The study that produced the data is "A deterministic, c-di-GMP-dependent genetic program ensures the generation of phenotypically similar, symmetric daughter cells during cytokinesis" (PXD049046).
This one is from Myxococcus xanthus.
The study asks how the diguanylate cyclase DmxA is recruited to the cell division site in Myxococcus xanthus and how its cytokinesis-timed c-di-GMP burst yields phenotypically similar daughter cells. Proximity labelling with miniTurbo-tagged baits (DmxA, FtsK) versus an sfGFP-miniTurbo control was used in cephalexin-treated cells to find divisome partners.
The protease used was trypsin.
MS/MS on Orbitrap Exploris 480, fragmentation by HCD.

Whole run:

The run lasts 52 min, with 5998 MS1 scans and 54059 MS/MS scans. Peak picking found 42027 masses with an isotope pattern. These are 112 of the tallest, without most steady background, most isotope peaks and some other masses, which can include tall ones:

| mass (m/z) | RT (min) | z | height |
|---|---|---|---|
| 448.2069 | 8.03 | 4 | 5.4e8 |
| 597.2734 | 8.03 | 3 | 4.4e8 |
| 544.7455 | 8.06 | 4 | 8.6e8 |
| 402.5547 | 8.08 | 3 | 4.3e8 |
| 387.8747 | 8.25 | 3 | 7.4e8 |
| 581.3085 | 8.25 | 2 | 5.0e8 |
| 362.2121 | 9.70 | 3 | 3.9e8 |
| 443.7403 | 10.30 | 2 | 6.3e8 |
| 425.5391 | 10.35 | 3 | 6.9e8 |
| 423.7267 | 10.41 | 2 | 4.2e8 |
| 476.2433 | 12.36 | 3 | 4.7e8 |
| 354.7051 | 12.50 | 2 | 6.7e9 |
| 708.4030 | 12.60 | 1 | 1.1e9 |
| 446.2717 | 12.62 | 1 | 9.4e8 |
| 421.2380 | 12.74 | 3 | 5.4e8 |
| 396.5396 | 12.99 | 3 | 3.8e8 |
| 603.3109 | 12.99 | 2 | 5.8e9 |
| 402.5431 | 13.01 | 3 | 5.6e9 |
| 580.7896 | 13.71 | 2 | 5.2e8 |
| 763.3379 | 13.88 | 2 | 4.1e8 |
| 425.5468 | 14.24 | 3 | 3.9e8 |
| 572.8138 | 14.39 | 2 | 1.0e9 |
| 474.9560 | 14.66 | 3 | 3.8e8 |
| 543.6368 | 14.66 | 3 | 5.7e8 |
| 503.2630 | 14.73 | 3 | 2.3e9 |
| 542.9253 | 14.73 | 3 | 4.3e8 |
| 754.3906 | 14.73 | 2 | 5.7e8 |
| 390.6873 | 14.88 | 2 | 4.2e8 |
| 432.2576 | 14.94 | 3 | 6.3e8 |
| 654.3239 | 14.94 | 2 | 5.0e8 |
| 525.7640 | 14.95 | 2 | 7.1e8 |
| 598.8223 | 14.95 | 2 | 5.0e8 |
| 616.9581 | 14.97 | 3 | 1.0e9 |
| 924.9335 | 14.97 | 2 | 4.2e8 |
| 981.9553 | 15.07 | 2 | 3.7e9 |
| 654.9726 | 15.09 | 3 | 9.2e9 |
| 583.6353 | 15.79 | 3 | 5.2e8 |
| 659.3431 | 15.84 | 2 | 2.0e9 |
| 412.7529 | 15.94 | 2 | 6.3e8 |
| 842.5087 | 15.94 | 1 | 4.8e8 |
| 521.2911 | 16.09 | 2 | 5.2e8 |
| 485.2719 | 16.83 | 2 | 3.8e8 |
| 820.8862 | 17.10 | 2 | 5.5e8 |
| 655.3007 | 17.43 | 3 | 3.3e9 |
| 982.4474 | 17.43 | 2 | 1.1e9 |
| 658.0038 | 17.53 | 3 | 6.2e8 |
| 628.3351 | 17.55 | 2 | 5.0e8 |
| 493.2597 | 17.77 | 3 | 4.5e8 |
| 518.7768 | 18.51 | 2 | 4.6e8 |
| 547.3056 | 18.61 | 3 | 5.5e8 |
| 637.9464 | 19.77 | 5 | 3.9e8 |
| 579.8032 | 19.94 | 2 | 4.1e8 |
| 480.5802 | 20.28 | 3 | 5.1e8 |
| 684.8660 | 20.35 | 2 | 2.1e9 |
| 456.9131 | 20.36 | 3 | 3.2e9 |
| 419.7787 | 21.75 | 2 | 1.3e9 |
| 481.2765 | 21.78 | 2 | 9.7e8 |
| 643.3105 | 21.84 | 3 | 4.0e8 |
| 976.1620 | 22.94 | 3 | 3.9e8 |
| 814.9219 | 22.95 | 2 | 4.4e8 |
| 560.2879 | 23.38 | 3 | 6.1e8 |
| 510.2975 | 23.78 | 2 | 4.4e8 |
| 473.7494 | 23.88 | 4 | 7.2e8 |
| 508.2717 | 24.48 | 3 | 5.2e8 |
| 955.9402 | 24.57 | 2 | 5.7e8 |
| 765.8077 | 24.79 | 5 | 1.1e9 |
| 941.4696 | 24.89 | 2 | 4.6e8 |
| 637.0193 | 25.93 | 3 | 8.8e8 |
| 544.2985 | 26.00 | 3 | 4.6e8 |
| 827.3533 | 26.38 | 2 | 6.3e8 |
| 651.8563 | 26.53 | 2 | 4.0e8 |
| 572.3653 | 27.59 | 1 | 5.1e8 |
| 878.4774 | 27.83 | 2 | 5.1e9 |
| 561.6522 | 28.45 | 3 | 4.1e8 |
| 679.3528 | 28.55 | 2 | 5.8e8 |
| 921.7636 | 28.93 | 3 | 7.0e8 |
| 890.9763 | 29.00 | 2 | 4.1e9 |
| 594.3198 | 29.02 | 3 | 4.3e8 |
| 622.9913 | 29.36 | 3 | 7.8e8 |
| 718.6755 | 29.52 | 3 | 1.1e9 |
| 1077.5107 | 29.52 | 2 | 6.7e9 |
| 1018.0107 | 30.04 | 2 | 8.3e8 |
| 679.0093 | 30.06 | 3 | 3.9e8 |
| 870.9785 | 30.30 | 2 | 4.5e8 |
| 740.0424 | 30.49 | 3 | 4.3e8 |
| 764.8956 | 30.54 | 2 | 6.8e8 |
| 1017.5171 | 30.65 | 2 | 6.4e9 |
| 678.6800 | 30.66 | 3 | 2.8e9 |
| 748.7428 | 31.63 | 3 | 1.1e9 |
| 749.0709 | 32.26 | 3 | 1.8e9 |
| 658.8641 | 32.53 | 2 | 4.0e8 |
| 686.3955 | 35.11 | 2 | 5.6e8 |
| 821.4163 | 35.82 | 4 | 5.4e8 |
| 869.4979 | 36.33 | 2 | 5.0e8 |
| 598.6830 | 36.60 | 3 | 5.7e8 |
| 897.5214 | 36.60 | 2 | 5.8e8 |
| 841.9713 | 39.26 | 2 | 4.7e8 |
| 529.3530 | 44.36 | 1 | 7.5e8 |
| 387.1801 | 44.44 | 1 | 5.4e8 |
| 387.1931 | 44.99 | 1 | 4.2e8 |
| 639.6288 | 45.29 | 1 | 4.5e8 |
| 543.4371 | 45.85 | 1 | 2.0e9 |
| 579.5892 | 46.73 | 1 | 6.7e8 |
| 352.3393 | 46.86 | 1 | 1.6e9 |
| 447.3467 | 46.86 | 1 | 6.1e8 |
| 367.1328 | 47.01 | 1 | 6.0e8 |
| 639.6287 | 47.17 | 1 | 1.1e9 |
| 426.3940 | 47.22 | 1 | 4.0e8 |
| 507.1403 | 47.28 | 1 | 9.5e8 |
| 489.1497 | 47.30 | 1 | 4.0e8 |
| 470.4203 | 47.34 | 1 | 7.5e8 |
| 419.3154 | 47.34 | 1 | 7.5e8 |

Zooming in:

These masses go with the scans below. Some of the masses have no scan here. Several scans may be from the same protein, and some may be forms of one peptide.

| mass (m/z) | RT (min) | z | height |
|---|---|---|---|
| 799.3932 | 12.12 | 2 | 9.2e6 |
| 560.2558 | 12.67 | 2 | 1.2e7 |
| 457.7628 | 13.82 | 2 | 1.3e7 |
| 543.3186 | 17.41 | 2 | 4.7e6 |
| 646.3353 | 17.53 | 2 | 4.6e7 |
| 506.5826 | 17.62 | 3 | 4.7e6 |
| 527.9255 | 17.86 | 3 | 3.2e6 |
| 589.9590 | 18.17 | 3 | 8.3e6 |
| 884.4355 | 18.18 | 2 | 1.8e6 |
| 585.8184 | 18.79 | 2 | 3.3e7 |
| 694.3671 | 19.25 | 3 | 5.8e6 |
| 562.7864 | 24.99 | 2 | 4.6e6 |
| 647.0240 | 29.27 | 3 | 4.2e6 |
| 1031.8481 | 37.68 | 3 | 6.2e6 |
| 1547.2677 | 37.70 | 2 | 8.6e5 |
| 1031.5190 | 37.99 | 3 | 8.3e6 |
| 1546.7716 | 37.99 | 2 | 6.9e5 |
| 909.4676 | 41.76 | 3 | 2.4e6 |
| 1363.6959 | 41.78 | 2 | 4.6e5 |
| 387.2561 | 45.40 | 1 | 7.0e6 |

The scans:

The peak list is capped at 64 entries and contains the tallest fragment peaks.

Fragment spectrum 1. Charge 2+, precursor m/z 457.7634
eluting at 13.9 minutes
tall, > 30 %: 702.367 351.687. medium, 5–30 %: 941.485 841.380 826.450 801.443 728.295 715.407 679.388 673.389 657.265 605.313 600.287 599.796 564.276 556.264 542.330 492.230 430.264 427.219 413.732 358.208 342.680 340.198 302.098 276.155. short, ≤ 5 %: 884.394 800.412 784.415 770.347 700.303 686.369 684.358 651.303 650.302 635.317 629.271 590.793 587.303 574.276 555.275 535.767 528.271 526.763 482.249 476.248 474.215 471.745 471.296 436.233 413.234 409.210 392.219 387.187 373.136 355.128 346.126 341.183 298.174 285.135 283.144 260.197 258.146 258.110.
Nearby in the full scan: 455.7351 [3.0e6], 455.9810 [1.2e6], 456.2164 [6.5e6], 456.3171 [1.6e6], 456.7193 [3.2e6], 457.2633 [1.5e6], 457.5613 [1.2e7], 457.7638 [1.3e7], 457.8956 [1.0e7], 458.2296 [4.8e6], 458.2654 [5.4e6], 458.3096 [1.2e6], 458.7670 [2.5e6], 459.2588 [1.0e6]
Assignment: LVPLSEEK (0.99)
Peak identities: y2 at 276.16, y4 at 492.23, y5 at 605.31, y6 at 702.37, y6++ at 351.69, y2-H2O at 258.15, y3-H2O at 387.19, y4-H2O at 474.22, y5-H2O at 587.30, y6-H2O at 684.36, y6-H2O++ at 342.68, y7-NH3 at 784.42, y7-H2O++ at 392.22, int. PLS at 298.17, int. SEE at 346.13, int. PLSE at 427.22, int. PLSEE at 556.26
Likely co-fragmented peptide: TAAGEDFHAINPK/3 at m/z 457.56, with y3 at 358.21, y4 at 471.30, y5 at 542.33, y6 at 679.39, y8 at 941.49

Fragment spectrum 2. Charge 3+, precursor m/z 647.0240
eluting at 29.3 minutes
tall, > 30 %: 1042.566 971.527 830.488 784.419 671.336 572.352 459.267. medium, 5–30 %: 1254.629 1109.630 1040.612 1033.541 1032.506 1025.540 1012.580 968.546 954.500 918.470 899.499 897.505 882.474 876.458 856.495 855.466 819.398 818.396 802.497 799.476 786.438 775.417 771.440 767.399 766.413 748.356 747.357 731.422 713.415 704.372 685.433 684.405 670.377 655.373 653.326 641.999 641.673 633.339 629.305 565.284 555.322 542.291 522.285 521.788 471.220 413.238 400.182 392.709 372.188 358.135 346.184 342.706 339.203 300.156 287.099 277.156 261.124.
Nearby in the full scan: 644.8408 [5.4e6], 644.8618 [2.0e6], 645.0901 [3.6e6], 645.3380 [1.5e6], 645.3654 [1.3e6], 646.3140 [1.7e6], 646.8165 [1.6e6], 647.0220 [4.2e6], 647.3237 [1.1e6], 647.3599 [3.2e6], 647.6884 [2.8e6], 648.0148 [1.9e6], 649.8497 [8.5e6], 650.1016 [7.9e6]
Assignment: NKEGLELLAN[Deamidated]GNIILNGR (0.99)
Peak identities: y3 at 346.18, y4 at 459.27, y5 at 572.35, y6 at 685.43, y7 at 799.48, y8 at 856.50, y9 at 971.53, y10 at 1042.57, y10++ at 521.79, b3 at 372.19, b5 at 542.29, b6 at 671.34, b7 at 784.42, b7++ at 392.71, b8 at 897.51, b9 at 968.55, b12 at 1254.63, y5-NH3 at 555.32, y9-NH3 at 954.50, y10-NH3 at 1025.54, b6-H2O at 653.33, b7-H2O at 766.41, b7-NH3 at 767.40, int. N[Deamidated]GN at 287.10, int. EGL at 300.16, int. AN[Deamidated]GN at 358.14, int. N[Deamidated]GNI at 400.18, int. GLEL at 413.24, y10++ isotope at 522.29

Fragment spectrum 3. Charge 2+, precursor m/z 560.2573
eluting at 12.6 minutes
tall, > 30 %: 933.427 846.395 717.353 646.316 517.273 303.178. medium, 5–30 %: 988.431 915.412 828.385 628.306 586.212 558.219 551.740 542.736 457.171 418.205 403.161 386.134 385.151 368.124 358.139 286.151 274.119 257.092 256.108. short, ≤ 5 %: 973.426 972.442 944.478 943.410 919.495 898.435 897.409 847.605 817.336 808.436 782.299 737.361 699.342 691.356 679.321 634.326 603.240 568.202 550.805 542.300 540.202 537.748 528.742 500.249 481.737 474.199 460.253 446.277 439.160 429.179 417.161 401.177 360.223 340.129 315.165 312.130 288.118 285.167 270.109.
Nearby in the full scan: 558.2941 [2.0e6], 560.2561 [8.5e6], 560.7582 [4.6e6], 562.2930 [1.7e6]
Assignment: WSEAEVDQR (0.99)
Peak identities: y2 at 303.18, y3 at 418.21, y4 at 517.27, y5 at 646.32, y6 at 717.35, y7 at 846.40, y8 at 933.43, b2 at 274.12, b3 at 403.16, b4 at 474.20, b5 at 603.24, b7 at 817.34, y2-H2O at 285.17, y2-NH3 at 286.15, y3-NH3 at 401.18, y4-NH3 at 500.25, y5-H2O at 628.31, y6-H2O at 699.34, y7-H2O at 828.39, y8-H2O at 915.41, b2-H2O at 256.11, b3-H2O at 385.15, parent-NH3++ at 551.74, int. SEA-H2O at 270.11, int. SEA at 288.12, int. SEAE at 417.16

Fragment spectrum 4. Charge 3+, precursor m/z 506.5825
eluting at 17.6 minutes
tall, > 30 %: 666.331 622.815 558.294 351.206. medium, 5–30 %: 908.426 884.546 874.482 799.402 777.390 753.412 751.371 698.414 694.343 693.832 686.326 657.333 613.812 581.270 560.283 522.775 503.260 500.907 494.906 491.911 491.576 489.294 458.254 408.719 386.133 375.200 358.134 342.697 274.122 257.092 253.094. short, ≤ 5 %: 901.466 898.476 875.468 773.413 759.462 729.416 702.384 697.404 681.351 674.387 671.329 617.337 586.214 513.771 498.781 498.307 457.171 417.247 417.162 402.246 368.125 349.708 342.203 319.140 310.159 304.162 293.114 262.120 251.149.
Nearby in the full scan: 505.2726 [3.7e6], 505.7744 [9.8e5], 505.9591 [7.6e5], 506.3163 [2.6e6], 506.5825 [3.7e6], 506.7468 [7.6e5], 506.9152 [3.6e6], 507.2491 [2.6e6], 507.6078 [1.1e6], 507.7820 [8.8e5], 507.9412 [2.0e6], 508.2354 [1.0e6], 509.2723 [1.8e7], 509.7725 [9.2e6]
Assignment: WSEAEVDQRLER (0.99)
Peak identities: y2 at 304.16, y3 at 417.25, y5++ at 351.21, y6++ at 408.72, y7++ at 458.25, y8++ at 522.78, y9++ at 558.29, y10++ at 622.82, y11++ at 666.33, b2 at 274.12, y5-H2O++ at 342.20, y5-NH3++ at 342.70, y6-NH3 at 799.40, y7-NH3 at 898.48, y8-H2O++ at 513.77, y10-H2O++ at 613.81, parent-NH3+++ at 500.91, int. SEAE at 417.16

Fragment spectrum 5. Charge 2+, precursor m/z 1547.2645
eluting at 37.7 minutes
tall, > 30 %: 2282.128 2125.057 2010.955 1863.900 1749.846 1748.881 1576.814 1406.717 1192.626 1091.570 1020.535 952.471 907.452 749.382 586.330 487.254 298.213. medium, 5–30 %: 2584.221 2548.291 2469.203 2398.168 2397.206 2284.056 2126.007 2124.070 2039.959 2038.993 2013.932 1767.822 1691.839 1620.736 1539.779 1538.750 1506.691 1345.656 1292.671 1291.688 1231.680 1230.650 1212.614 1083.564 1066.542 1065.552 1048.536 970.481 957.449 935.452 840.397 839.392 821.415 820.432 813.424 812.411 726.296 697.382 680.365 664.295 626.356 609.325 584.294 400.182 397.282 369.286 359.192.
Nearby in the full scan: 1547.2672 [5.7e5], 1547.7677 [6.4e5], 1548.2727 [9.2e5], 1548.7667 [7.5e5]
Assignment: LLAVNDADGTIFN[Deamidated]GDGIDVTALSAYVQDPK (0.98)
Peak identities: y3 at 359.19, y4 at 487.25, y5 at 586.33, y6 at 749.38, y7 at 820.43, y8 at 907.45, y9 at 1020.54, y10 at 1091.57, y11 at 1192.63, y12 at 1291.69, y13 at 1406.72, y15 at 1576.81, y16 at 1691.84, y17 at 1748.88, y18 at 1863.90, y19 at 2010.96, y20 at 2124.07, y22 at 2282.13, b3 at 298.21, b4 at 397.28, b6 at 626.36, b7 at 697.38, b8 at 812.41, b10 at 970.48, b11 at 1083.56, b12 at 1230.65, b13 at 1345.66, b6-NH3 at 609.33, b7-NH3 at 680.37, b10-H2O at 952.47, b11-H2O at 1065.55, b11-NH3 at 1066.54, b12-H2O at 1212.61, a4 at 369.29, parent-NH3++ at 1538.75, int. AVND at 400.18, y20 isotope at 2125.06

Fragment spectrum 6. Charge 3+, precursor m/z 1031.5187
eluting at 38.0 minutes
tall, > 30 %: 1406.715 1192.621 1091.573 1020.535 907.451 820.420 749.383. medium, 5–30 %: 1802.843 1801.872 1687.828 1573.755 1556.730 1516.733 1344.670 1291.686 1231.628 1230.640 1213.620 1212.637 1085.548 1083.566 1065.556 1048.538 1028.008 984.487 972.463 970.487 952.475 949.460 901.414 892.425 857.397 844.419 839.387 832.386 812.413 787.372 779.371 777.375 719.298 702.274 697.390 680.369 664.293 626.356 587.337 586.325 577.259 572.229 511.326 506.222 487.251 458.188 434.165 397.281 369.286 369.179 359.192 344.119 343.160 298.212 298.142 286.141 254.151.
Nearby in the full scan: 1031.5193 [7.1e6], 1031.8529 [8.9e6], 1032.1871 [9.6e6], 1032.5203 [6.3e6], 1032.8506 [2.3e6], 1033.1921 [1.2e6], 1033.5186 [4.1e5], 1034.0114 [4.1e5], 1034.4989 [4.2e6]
Against scan 5, the neutral mass is about 0.98 Da lighter. Recurring here: scan 5's y6, y7, y8, y9, y10, y11, y12 and y13. Shifted by that mass: that scan's b13 to 1344.67.
Assignment: LLAVNDADGTIFNGDGIDVTALSAYVQDPK (0.99)
Peak identities: y3 at 359.19, y4 at 487.25, y5 at 586.33, y6 at 749.38, y7 at 820.42, y8 at 907.45, y9 at 1020.54, y10 at 1091.57, y11 at 1192.62, y12 at 1291.69, y13 at 1406.72, b3 at 298.21, b4 at 397.28, b5 at 511.33, b6 at 626.36, b7 at 697.39, b8 at 812.41, b10 at 970.49, b11 at 1083.57, b12 at 1230.64, b13 at 1344.67, b15 at 1516.73, b16 at 1573.76, b18 at 1801.87, b7-NH3 at 680.37, b10-H2O at 952.48, b11-H2O at 1065.56, b12-H2O at 1212.64, b12-NH3 at 1213.62, b16-NH3 at 1556.73, a4 at 369.29, int. DGI at 286.14, int. VQD at 343.16, int. NGDG at 344.12, int. FNGD at 434.17, int. YVQD at 506.22

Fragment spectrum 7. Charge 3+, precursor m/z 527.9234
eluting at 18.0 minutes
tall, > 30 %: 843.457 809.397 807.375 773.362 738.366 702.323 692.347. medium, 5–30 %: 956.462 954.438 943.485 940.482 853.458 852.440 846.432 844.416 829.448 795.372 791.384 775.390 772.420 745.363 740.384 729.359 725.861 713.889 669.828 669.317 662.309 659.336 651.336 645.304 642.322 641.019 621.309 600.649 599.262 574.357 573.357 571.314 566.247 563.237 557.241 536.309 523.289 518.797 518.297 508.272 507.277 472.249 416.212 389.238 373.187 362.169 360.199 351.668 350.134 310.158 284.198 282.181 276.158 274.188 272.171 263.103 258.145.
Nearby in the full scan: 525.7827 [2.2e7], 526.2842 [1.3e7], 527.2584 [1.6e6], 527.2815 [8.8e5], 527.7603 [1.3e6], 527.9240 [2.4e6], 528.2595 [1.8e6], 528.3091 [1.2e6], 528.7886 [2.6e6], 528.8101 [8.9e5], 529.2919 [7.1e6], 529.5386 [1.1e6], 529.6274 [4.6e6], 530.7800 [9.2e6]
Assignment: MIRDEGAASDFIEK (0.99)
Peak identities: y2 at 276.16, y3 at 389.24, y4 at 536.31, y5 at 651.34, y6 at 738.37, y7 at 809.40, y12++ at 669.32, y13++ at 725.86, b5 at 645.30, b6 at 702.32, b6++ at 351.67, b7 at 773.36, y2-H2O at 258.15, y4-H2O at 518.30, y7-H2O at 791.38, a7 at 745.36, int. SDF at 350.13
Likely co-fragmented peptide: VFDANFGQR/2 at m/z 527.26, with y3 at 360.20, b3 at 362.17, y5 at 621.31, y6 at 692.35, y7 at 807.38, y8 at 954.44

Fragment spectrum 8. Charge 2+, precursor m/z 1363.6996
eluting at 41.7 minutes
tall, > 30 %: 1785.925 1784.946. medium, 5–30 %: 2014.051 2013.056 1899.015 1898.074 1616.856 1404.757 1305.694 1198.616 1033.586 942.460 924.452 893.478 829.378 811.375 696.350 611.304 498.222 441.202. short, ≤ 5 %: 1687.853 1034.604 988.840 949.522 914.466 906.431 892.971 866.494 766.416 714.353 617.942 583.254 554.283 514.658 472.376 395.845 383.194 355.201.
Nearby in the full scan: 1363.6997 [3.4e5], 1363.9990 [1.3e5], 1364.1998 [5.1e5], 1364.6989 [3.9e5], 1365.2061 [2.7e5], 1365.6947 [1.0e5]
Assignment: SMIGPDIDIPAPDVGTNPGIMALLYR (0.90)
Peak identities: y6 at 766.42, y9 at 1033.59, y12 at 1305.69, y13 at 1404.76, y15 at 1616.86, y16 at 1687.85, y17 at 1784.95, y17++ at 892.97, y18++ at 949.52, y19 at 2013.06, b7 at 714.35, b8 at 829.38, b9 at 942.46, b6-H2O at 583.25, b7-H2O at 696.35, b8-H2O at 811.38, b9-H2O at 924.45, a9 at 914.47, int. IGPD at 383.19, int. PDIDI at 554.28, y17++ isotope at 893.48, y19 isotope at 2014.05

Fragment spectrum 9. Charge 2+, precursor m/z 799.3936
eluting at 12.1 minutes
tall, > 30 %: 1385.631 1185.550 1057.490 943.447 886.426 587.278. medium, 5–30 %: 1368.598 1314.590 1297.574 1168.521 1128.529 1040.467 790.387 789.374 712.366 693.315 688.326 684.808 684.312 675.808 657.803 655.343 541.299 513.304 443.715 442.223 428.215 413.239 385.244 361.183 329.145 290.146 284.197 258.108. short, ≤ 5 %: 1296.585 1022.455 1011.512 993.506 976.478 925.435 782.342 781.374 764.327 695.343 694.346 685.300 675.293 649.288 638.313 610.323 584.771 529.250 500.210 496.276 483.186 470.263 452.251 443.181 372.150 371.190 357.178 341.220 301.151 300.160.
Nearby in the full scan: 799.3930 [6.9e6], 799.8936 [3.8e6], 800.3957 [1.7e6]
Assignment: LVAEGANGPTTPEADR (0.99)
Peak identities: y2 at 290.15, y3 at 361.18, y5 at 587.28, y6 at 688.33, y7 at 789.37, y8 at 886.43, y8++ at 443.72, y9 at 943.45, y10 at 1057.49, y10++ at 529.25, y11 at 1128.53, y12 at 1185.55, y13 at 1314.59, y13++ at 657.80, y14 at 1385.63, y14++ at 693.32, b3 at 284.20, b4 at 413.24, b5 at 470.26, b6 at 541.30, b7 at 655.34, b8 at 712.37, b11 at 1011.51, y9-H2O at 925.44, y10-NH3 at 1040.47, y12-NH3 at 1168.52, y12-NH3++ at 584.77, y13-H2O at 1296.59, y13-NH3 at 1297.57, y13-NH3++ at 649.29, y14-NH3 at 1368.60, y14-H2O++ at 684.31, y14-NH3++ at 684.81, b5-H2O at 452.25, b7-NH3 at 638.31, b8-H2O at 694.35, b8-NH3 at 695.34, b11-H2O at 993.51, a4 at 385.24, a6 at 513.30, parent-H2O++ at 790.39, int. AEG at 258.11, int. AEGA at 329.15, int. VAEG at 357.18, int. EGAN at 372.15

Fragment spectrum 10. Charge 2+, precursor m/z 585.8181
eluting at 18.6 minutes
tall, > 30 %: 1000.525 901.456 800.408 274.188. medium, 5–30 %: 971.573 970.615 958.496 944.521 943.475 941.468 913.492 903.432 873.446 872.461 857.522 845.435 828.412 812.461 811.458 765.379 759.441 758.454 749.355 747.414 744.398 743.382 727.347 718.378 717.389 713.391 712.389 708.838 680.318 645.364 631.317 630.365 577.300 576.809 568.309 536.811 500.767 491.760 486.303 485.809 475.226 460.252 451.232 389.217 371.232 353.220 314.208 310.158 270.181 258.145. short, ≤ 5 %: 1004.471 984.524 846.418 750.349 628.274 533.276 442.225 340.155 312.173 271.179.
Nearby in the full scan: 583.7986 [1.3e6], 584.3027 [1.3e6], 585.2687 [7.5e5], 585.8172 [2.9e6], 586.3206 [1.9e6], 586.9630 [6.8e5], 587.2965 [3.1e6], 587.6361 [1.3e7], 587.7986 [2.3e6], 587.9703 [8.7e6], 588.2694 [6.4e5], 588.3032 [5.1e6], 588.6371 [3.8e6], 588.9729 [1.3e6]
Assignment: GIVTGK[Biotin]DVR (0.90)
Peak identities: y2 at 274.19, y3 at 389.22, y4 at 743.38, y5 at 800.41, y6 at 901.46, y6++ at 451.23, y7 at 1000.53, y7++ at 500.77, b3 at 270.18, b4 at 371.23, y6-H2O++ at 442.23, y7-H2O++ at 491.76, b4-H2O at 353.22, parent-H2O++ at 576.81, parent-NH3++ at 577.30, int. VTG at 258.15, int. IVT at 314.21, int. TGK[Biotin]D at 628.27

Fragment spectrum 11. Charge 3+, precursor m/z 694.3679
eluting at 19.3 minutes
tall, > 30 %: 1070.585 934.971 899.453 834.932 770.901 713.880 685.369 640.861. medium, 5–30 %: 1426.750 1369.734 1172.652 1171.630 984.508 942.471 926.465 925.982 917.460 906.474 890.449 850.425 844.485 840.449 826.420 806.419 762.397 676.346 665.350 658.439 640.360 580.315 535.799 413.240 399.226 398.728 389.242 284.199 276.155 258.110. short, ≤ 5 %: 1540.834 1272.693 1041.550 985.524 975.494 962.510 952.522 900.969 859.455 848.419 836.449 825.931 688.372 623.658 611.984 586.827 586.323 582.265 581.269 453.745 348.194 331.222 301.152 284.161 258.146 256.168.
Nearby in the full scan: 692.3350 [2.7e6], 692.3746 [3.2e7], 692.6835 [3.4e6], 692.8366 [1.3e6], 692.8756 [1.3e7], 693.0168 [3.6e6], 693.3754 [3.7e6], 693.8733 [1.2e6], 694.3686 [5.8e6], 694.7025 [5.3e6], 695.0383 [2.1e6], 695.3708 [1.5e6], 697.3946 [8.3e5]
Compared with scan 9, this peptide measures about 483.31 Da heavier. The peaks in common include scan 9's b3 and b4. Moved by the same mass: that scan's y3 to 844.49 (y7 here), y5 to 1070.59 (y9 here), y6 to 1171.63 (y10 here), y7 to 1272.69 (y11 here), y8 to 1369.73 (y12 here).
Assignment: LVAEGANGPTTPEADRILEK (0.99)
Peak identities: y2 at 276.16, y3 at 389.24, y7 at 844.49, y9 at 1070.59, y9++ at 535.80, y10 at 1171.63, y10++ at 586.32, y11 at 1272.69, y12 at 1369.73, y12++ at 685.37, y13 at 1426.75, y13++ at 713.88, y14++ at 770.90, y15++ at 806.42, y16++ at 834.93, y17++ at 899.45, y18++ at 934.97, y19++ at 984.51, b3 at 284.20, b4 at 413.24, y2-H2O at 258.15, y14-NH3++ at 762.40, y16-H2O++ at 825.93, y16-NH3++ at 826.42, y17-H2O++ at 890.45, y18-NH3++ at 926.47, y19-H2O++ at 975.49, parent-H2O+++ at 688.37, int. AEG at 258.11, y10++ isotope at 586.83

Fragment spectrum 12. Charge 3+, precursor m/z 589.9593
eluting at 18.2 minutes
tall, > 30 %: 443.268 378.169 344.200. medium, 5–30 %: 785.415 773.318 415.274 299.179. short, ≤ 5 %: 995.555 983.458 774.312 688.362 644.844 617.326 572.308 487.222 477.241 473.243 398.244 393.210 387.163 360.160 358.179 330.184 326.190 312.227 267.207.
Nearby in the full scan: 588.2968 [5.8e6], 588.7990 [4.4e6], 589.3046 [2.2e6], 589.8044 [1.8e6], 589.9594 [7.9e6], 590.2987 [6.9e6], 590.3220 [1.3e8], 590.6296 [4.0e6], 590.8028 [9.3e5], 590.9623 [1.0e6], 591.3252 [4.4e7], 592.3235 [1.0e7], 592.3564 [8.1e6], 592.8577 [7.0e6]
Assignment: HYQTNEPIPADVVER (0.90)
Peak identities: y5 at 617.33, y6 at 688.36, y7 at 785.42, y7++ at 393.21, y9 at 995.56, b6 at 773.32, b6++ at 387.16, b8 at 983.46

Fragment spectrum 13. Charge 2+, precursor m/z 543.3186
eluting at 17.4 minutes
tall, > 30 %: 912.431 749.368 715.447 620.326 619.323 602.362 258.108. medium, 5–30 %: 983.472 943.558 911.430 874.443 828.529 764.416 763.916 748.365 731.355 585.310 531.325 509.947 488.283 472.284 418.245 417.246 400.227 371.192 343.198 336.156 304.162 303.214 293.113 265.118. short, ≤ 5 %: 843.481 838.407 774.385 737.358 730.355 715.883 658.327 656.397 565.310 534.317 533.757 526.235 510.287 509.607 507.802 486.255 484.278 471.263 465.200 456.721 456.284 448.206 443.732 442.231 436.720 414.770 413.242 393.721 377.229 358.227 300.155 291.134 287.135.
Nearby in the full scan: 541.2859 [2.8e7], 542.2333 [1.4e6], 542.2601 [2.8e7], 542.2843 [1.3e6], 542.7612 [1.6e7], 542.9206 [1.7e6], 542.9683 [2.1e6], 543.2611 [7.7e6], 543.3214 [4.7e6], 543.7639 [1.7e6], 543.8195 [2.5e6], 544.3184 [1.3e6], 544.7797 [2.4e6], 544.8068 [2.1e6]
Assignment: AADLIALDKR (0.99)
Peak identities: y2 at 303.21, y3 at 418.25, y4 at 531.33, y5 at 602.36, y6 at 715.45, y6++ at 358.23, y7 at 828.53, y7++ at 414.77, y8 at 943.56, y8++ at 472.28, y9++ at 507.80, b3 at 258.11, b4 at 371.19, b5 at 484.28, y3-H2O at 400.23, a4 at 343.20, a5 at 456.28, parent-H2O++ at 534.32, int. ADL at 300.16, int. ADLI at 413.24
Likely co-fragmented peptide: TAYEMALER/2 at m/z 542.26, with y2 at 304.16, b3 at 336.16, y3 at 417.25, b4 at 465.20, y4 at 488.28, y5 at 619.32, y6 at 748.37, y7 at 911.43

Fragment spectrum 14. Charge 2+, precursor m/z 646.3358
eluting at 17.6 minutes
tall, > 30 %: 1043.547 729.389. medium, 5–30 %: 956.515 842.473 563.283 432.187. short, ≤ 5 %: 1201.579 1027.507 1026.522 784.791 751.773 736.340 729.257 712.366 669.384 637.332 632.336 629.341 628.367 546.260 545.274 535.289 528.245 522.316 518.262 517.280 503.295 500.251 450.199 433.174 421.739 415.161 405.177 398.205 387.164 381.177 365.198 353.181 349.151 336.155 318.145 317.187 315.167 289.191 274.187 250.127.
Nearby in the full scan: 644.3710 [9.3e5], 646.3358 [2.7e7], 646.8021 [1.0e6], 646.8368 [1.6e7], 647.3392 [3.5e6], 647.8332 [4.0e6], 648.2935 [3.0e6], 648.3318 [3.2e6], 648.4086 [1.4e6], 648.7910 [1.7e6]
Assignment: TFSNLPETQVR (0.99)
Peak identities: y2 at 274.19, y4 at 503.30, y5 at 632.34, y6 at 729.39, y6++ at 365.20, y7 at 842.47, y7++ at 421.74, y8 at 956.52, y9 at 1043.55, b3 at 336.16, b4 at 450.20, b5 at 563.28, y6-NH3 at 712.37, y9-NH3 at 1026.52, b3-H2O at 318.15, b4-H2O at 432.19, b4-NH3 at 433.17, b5-H2O at 545.27, b5-NH3 at 546.26, a5 at 535.29, parent-H2O++ at 637.33, int. SNL at 315.17, int. FSN at 349.15

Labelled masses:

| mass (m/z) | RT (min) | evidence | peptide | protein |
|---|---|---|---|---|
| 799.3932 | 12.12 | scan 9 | LVAEGANGPTTPEADR | Glu/Leu/Phe/Val dehydrogenase family protein (Q1D4C2) |
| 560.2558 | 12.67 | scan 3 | WSEAEVDQR | Glu/Leu/Phe/Val dehydrogenase family protein (Q1D4C2) |
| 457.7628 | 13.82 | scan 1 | LVPLSEEK | Glu/Leu/Phe/Val dehydrogenase family protein (Q1D4C2) |
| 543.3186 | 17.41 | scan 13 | AADLIALDKR | Glu/Leu/Phe/Val dehydrogenase family protein (Q1D4C2) |
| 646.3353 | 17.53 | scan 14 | TFSNLPETQVR | Glu/Leu/Phe/Val dehydrogenase family protein (Q1D4C2) |
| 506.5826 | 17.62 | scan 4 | WSEAEVDQRLER | Glu/Leu/Phe/Val dehydrogenase family protein (Q1D4C2) |
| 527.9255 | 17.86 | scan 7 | MIRDEGAASDFIEK | Peptidase, M3 (Thimet oligopeptidase) family (Q1D050) |
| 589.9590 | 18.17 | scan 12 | HYQTNEPIPADVVER | Peptidase, M3 (Thimet oligopeptidase) family (Q1D050) |
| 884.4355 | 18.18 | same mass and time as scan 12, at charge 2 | HYQTNEPIPADVVER | Peptidase, M3 (Thimet oligopeptidase) family (Q1D050) |
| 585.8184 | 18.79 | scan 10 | GIVTGK[Biotin]DVR | Glu/Leu/Phe/Val dehydrogenase family protein (Q1D4C2) |
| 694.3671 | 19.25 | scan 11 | LVAEGANGPTTPEADRILEK | Glu/Leu/Phe/Val dehydrogenase family protein (Q1D4C2) |
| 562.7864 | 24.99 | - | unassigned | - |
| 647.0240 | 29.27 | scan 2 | NKEGLELLAN[Deamidated]GNIILNGR | Glu/Leu/Phe/Val dehydrogenase family protein (Q1D4C2) |
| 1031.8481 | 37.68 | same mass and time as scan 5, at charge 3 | LLAVNDADGTIFN[Deamidated]GDGIDVTALSAYVQDPK | Glu/Leu/Phe/Val dehydrogenase family protein (Q1D4C2) |
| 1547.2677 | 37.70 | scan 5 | LLAVNDADGTIFN[Deamidated]GDGIDVTALSAYVQDPK | Glu/Leu/Phe/Val dehydrogenase family protein (Q1D4C2) |
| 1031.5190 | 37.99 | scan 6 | LLAVNDADGTIFNGDGIDVTALSAYVQDPK | Glu/Leu/Phe/Val dehydrogenase family protein (Q1D4C2) |
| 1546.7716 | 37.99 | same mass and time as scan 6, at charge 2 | LLAVNDADGTIFNGDGIDVTALSAYVQDPK | Glu/Leu/Phe/Val dehydrogenase family protein (Q1D4C2) |
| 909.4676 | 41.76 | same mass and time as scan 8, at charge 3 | SMIGPDIDIPAPDVGTNPGIMALLYR | Glu/Leu/Phe/Val dehydrogenase family protein (Q1D4C2) |
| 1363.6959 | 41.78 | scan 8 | SMIGPDIDIPAPDVGTNPGIMALLYR | Glu/Leu/Phe/Val dehydrogenase family protein (Q1D4C2) |
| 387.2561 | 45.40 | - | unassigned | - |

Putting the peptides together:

- Scans 1, 2, 3, 4, 5, 6, 8, 9, 10, 11, 13 and 14: 11 peptides of Glu/Leu/Phe/Val dehydrogenase family protein (MXAN_4327, Q1D4C2). These scans cover residues 23-32, 56-63, 66-94, 205-230, 244-252, 310-339, 388-407 and 439-450 of its 509 residues.
- Scans 7 and 12: 2 peptides of Peptidase, M3 (Thimet oligopeptidase) family (MXAN_5836, Q1D050). These scans cover residues 303-316 and 532-546 of its 687 residues.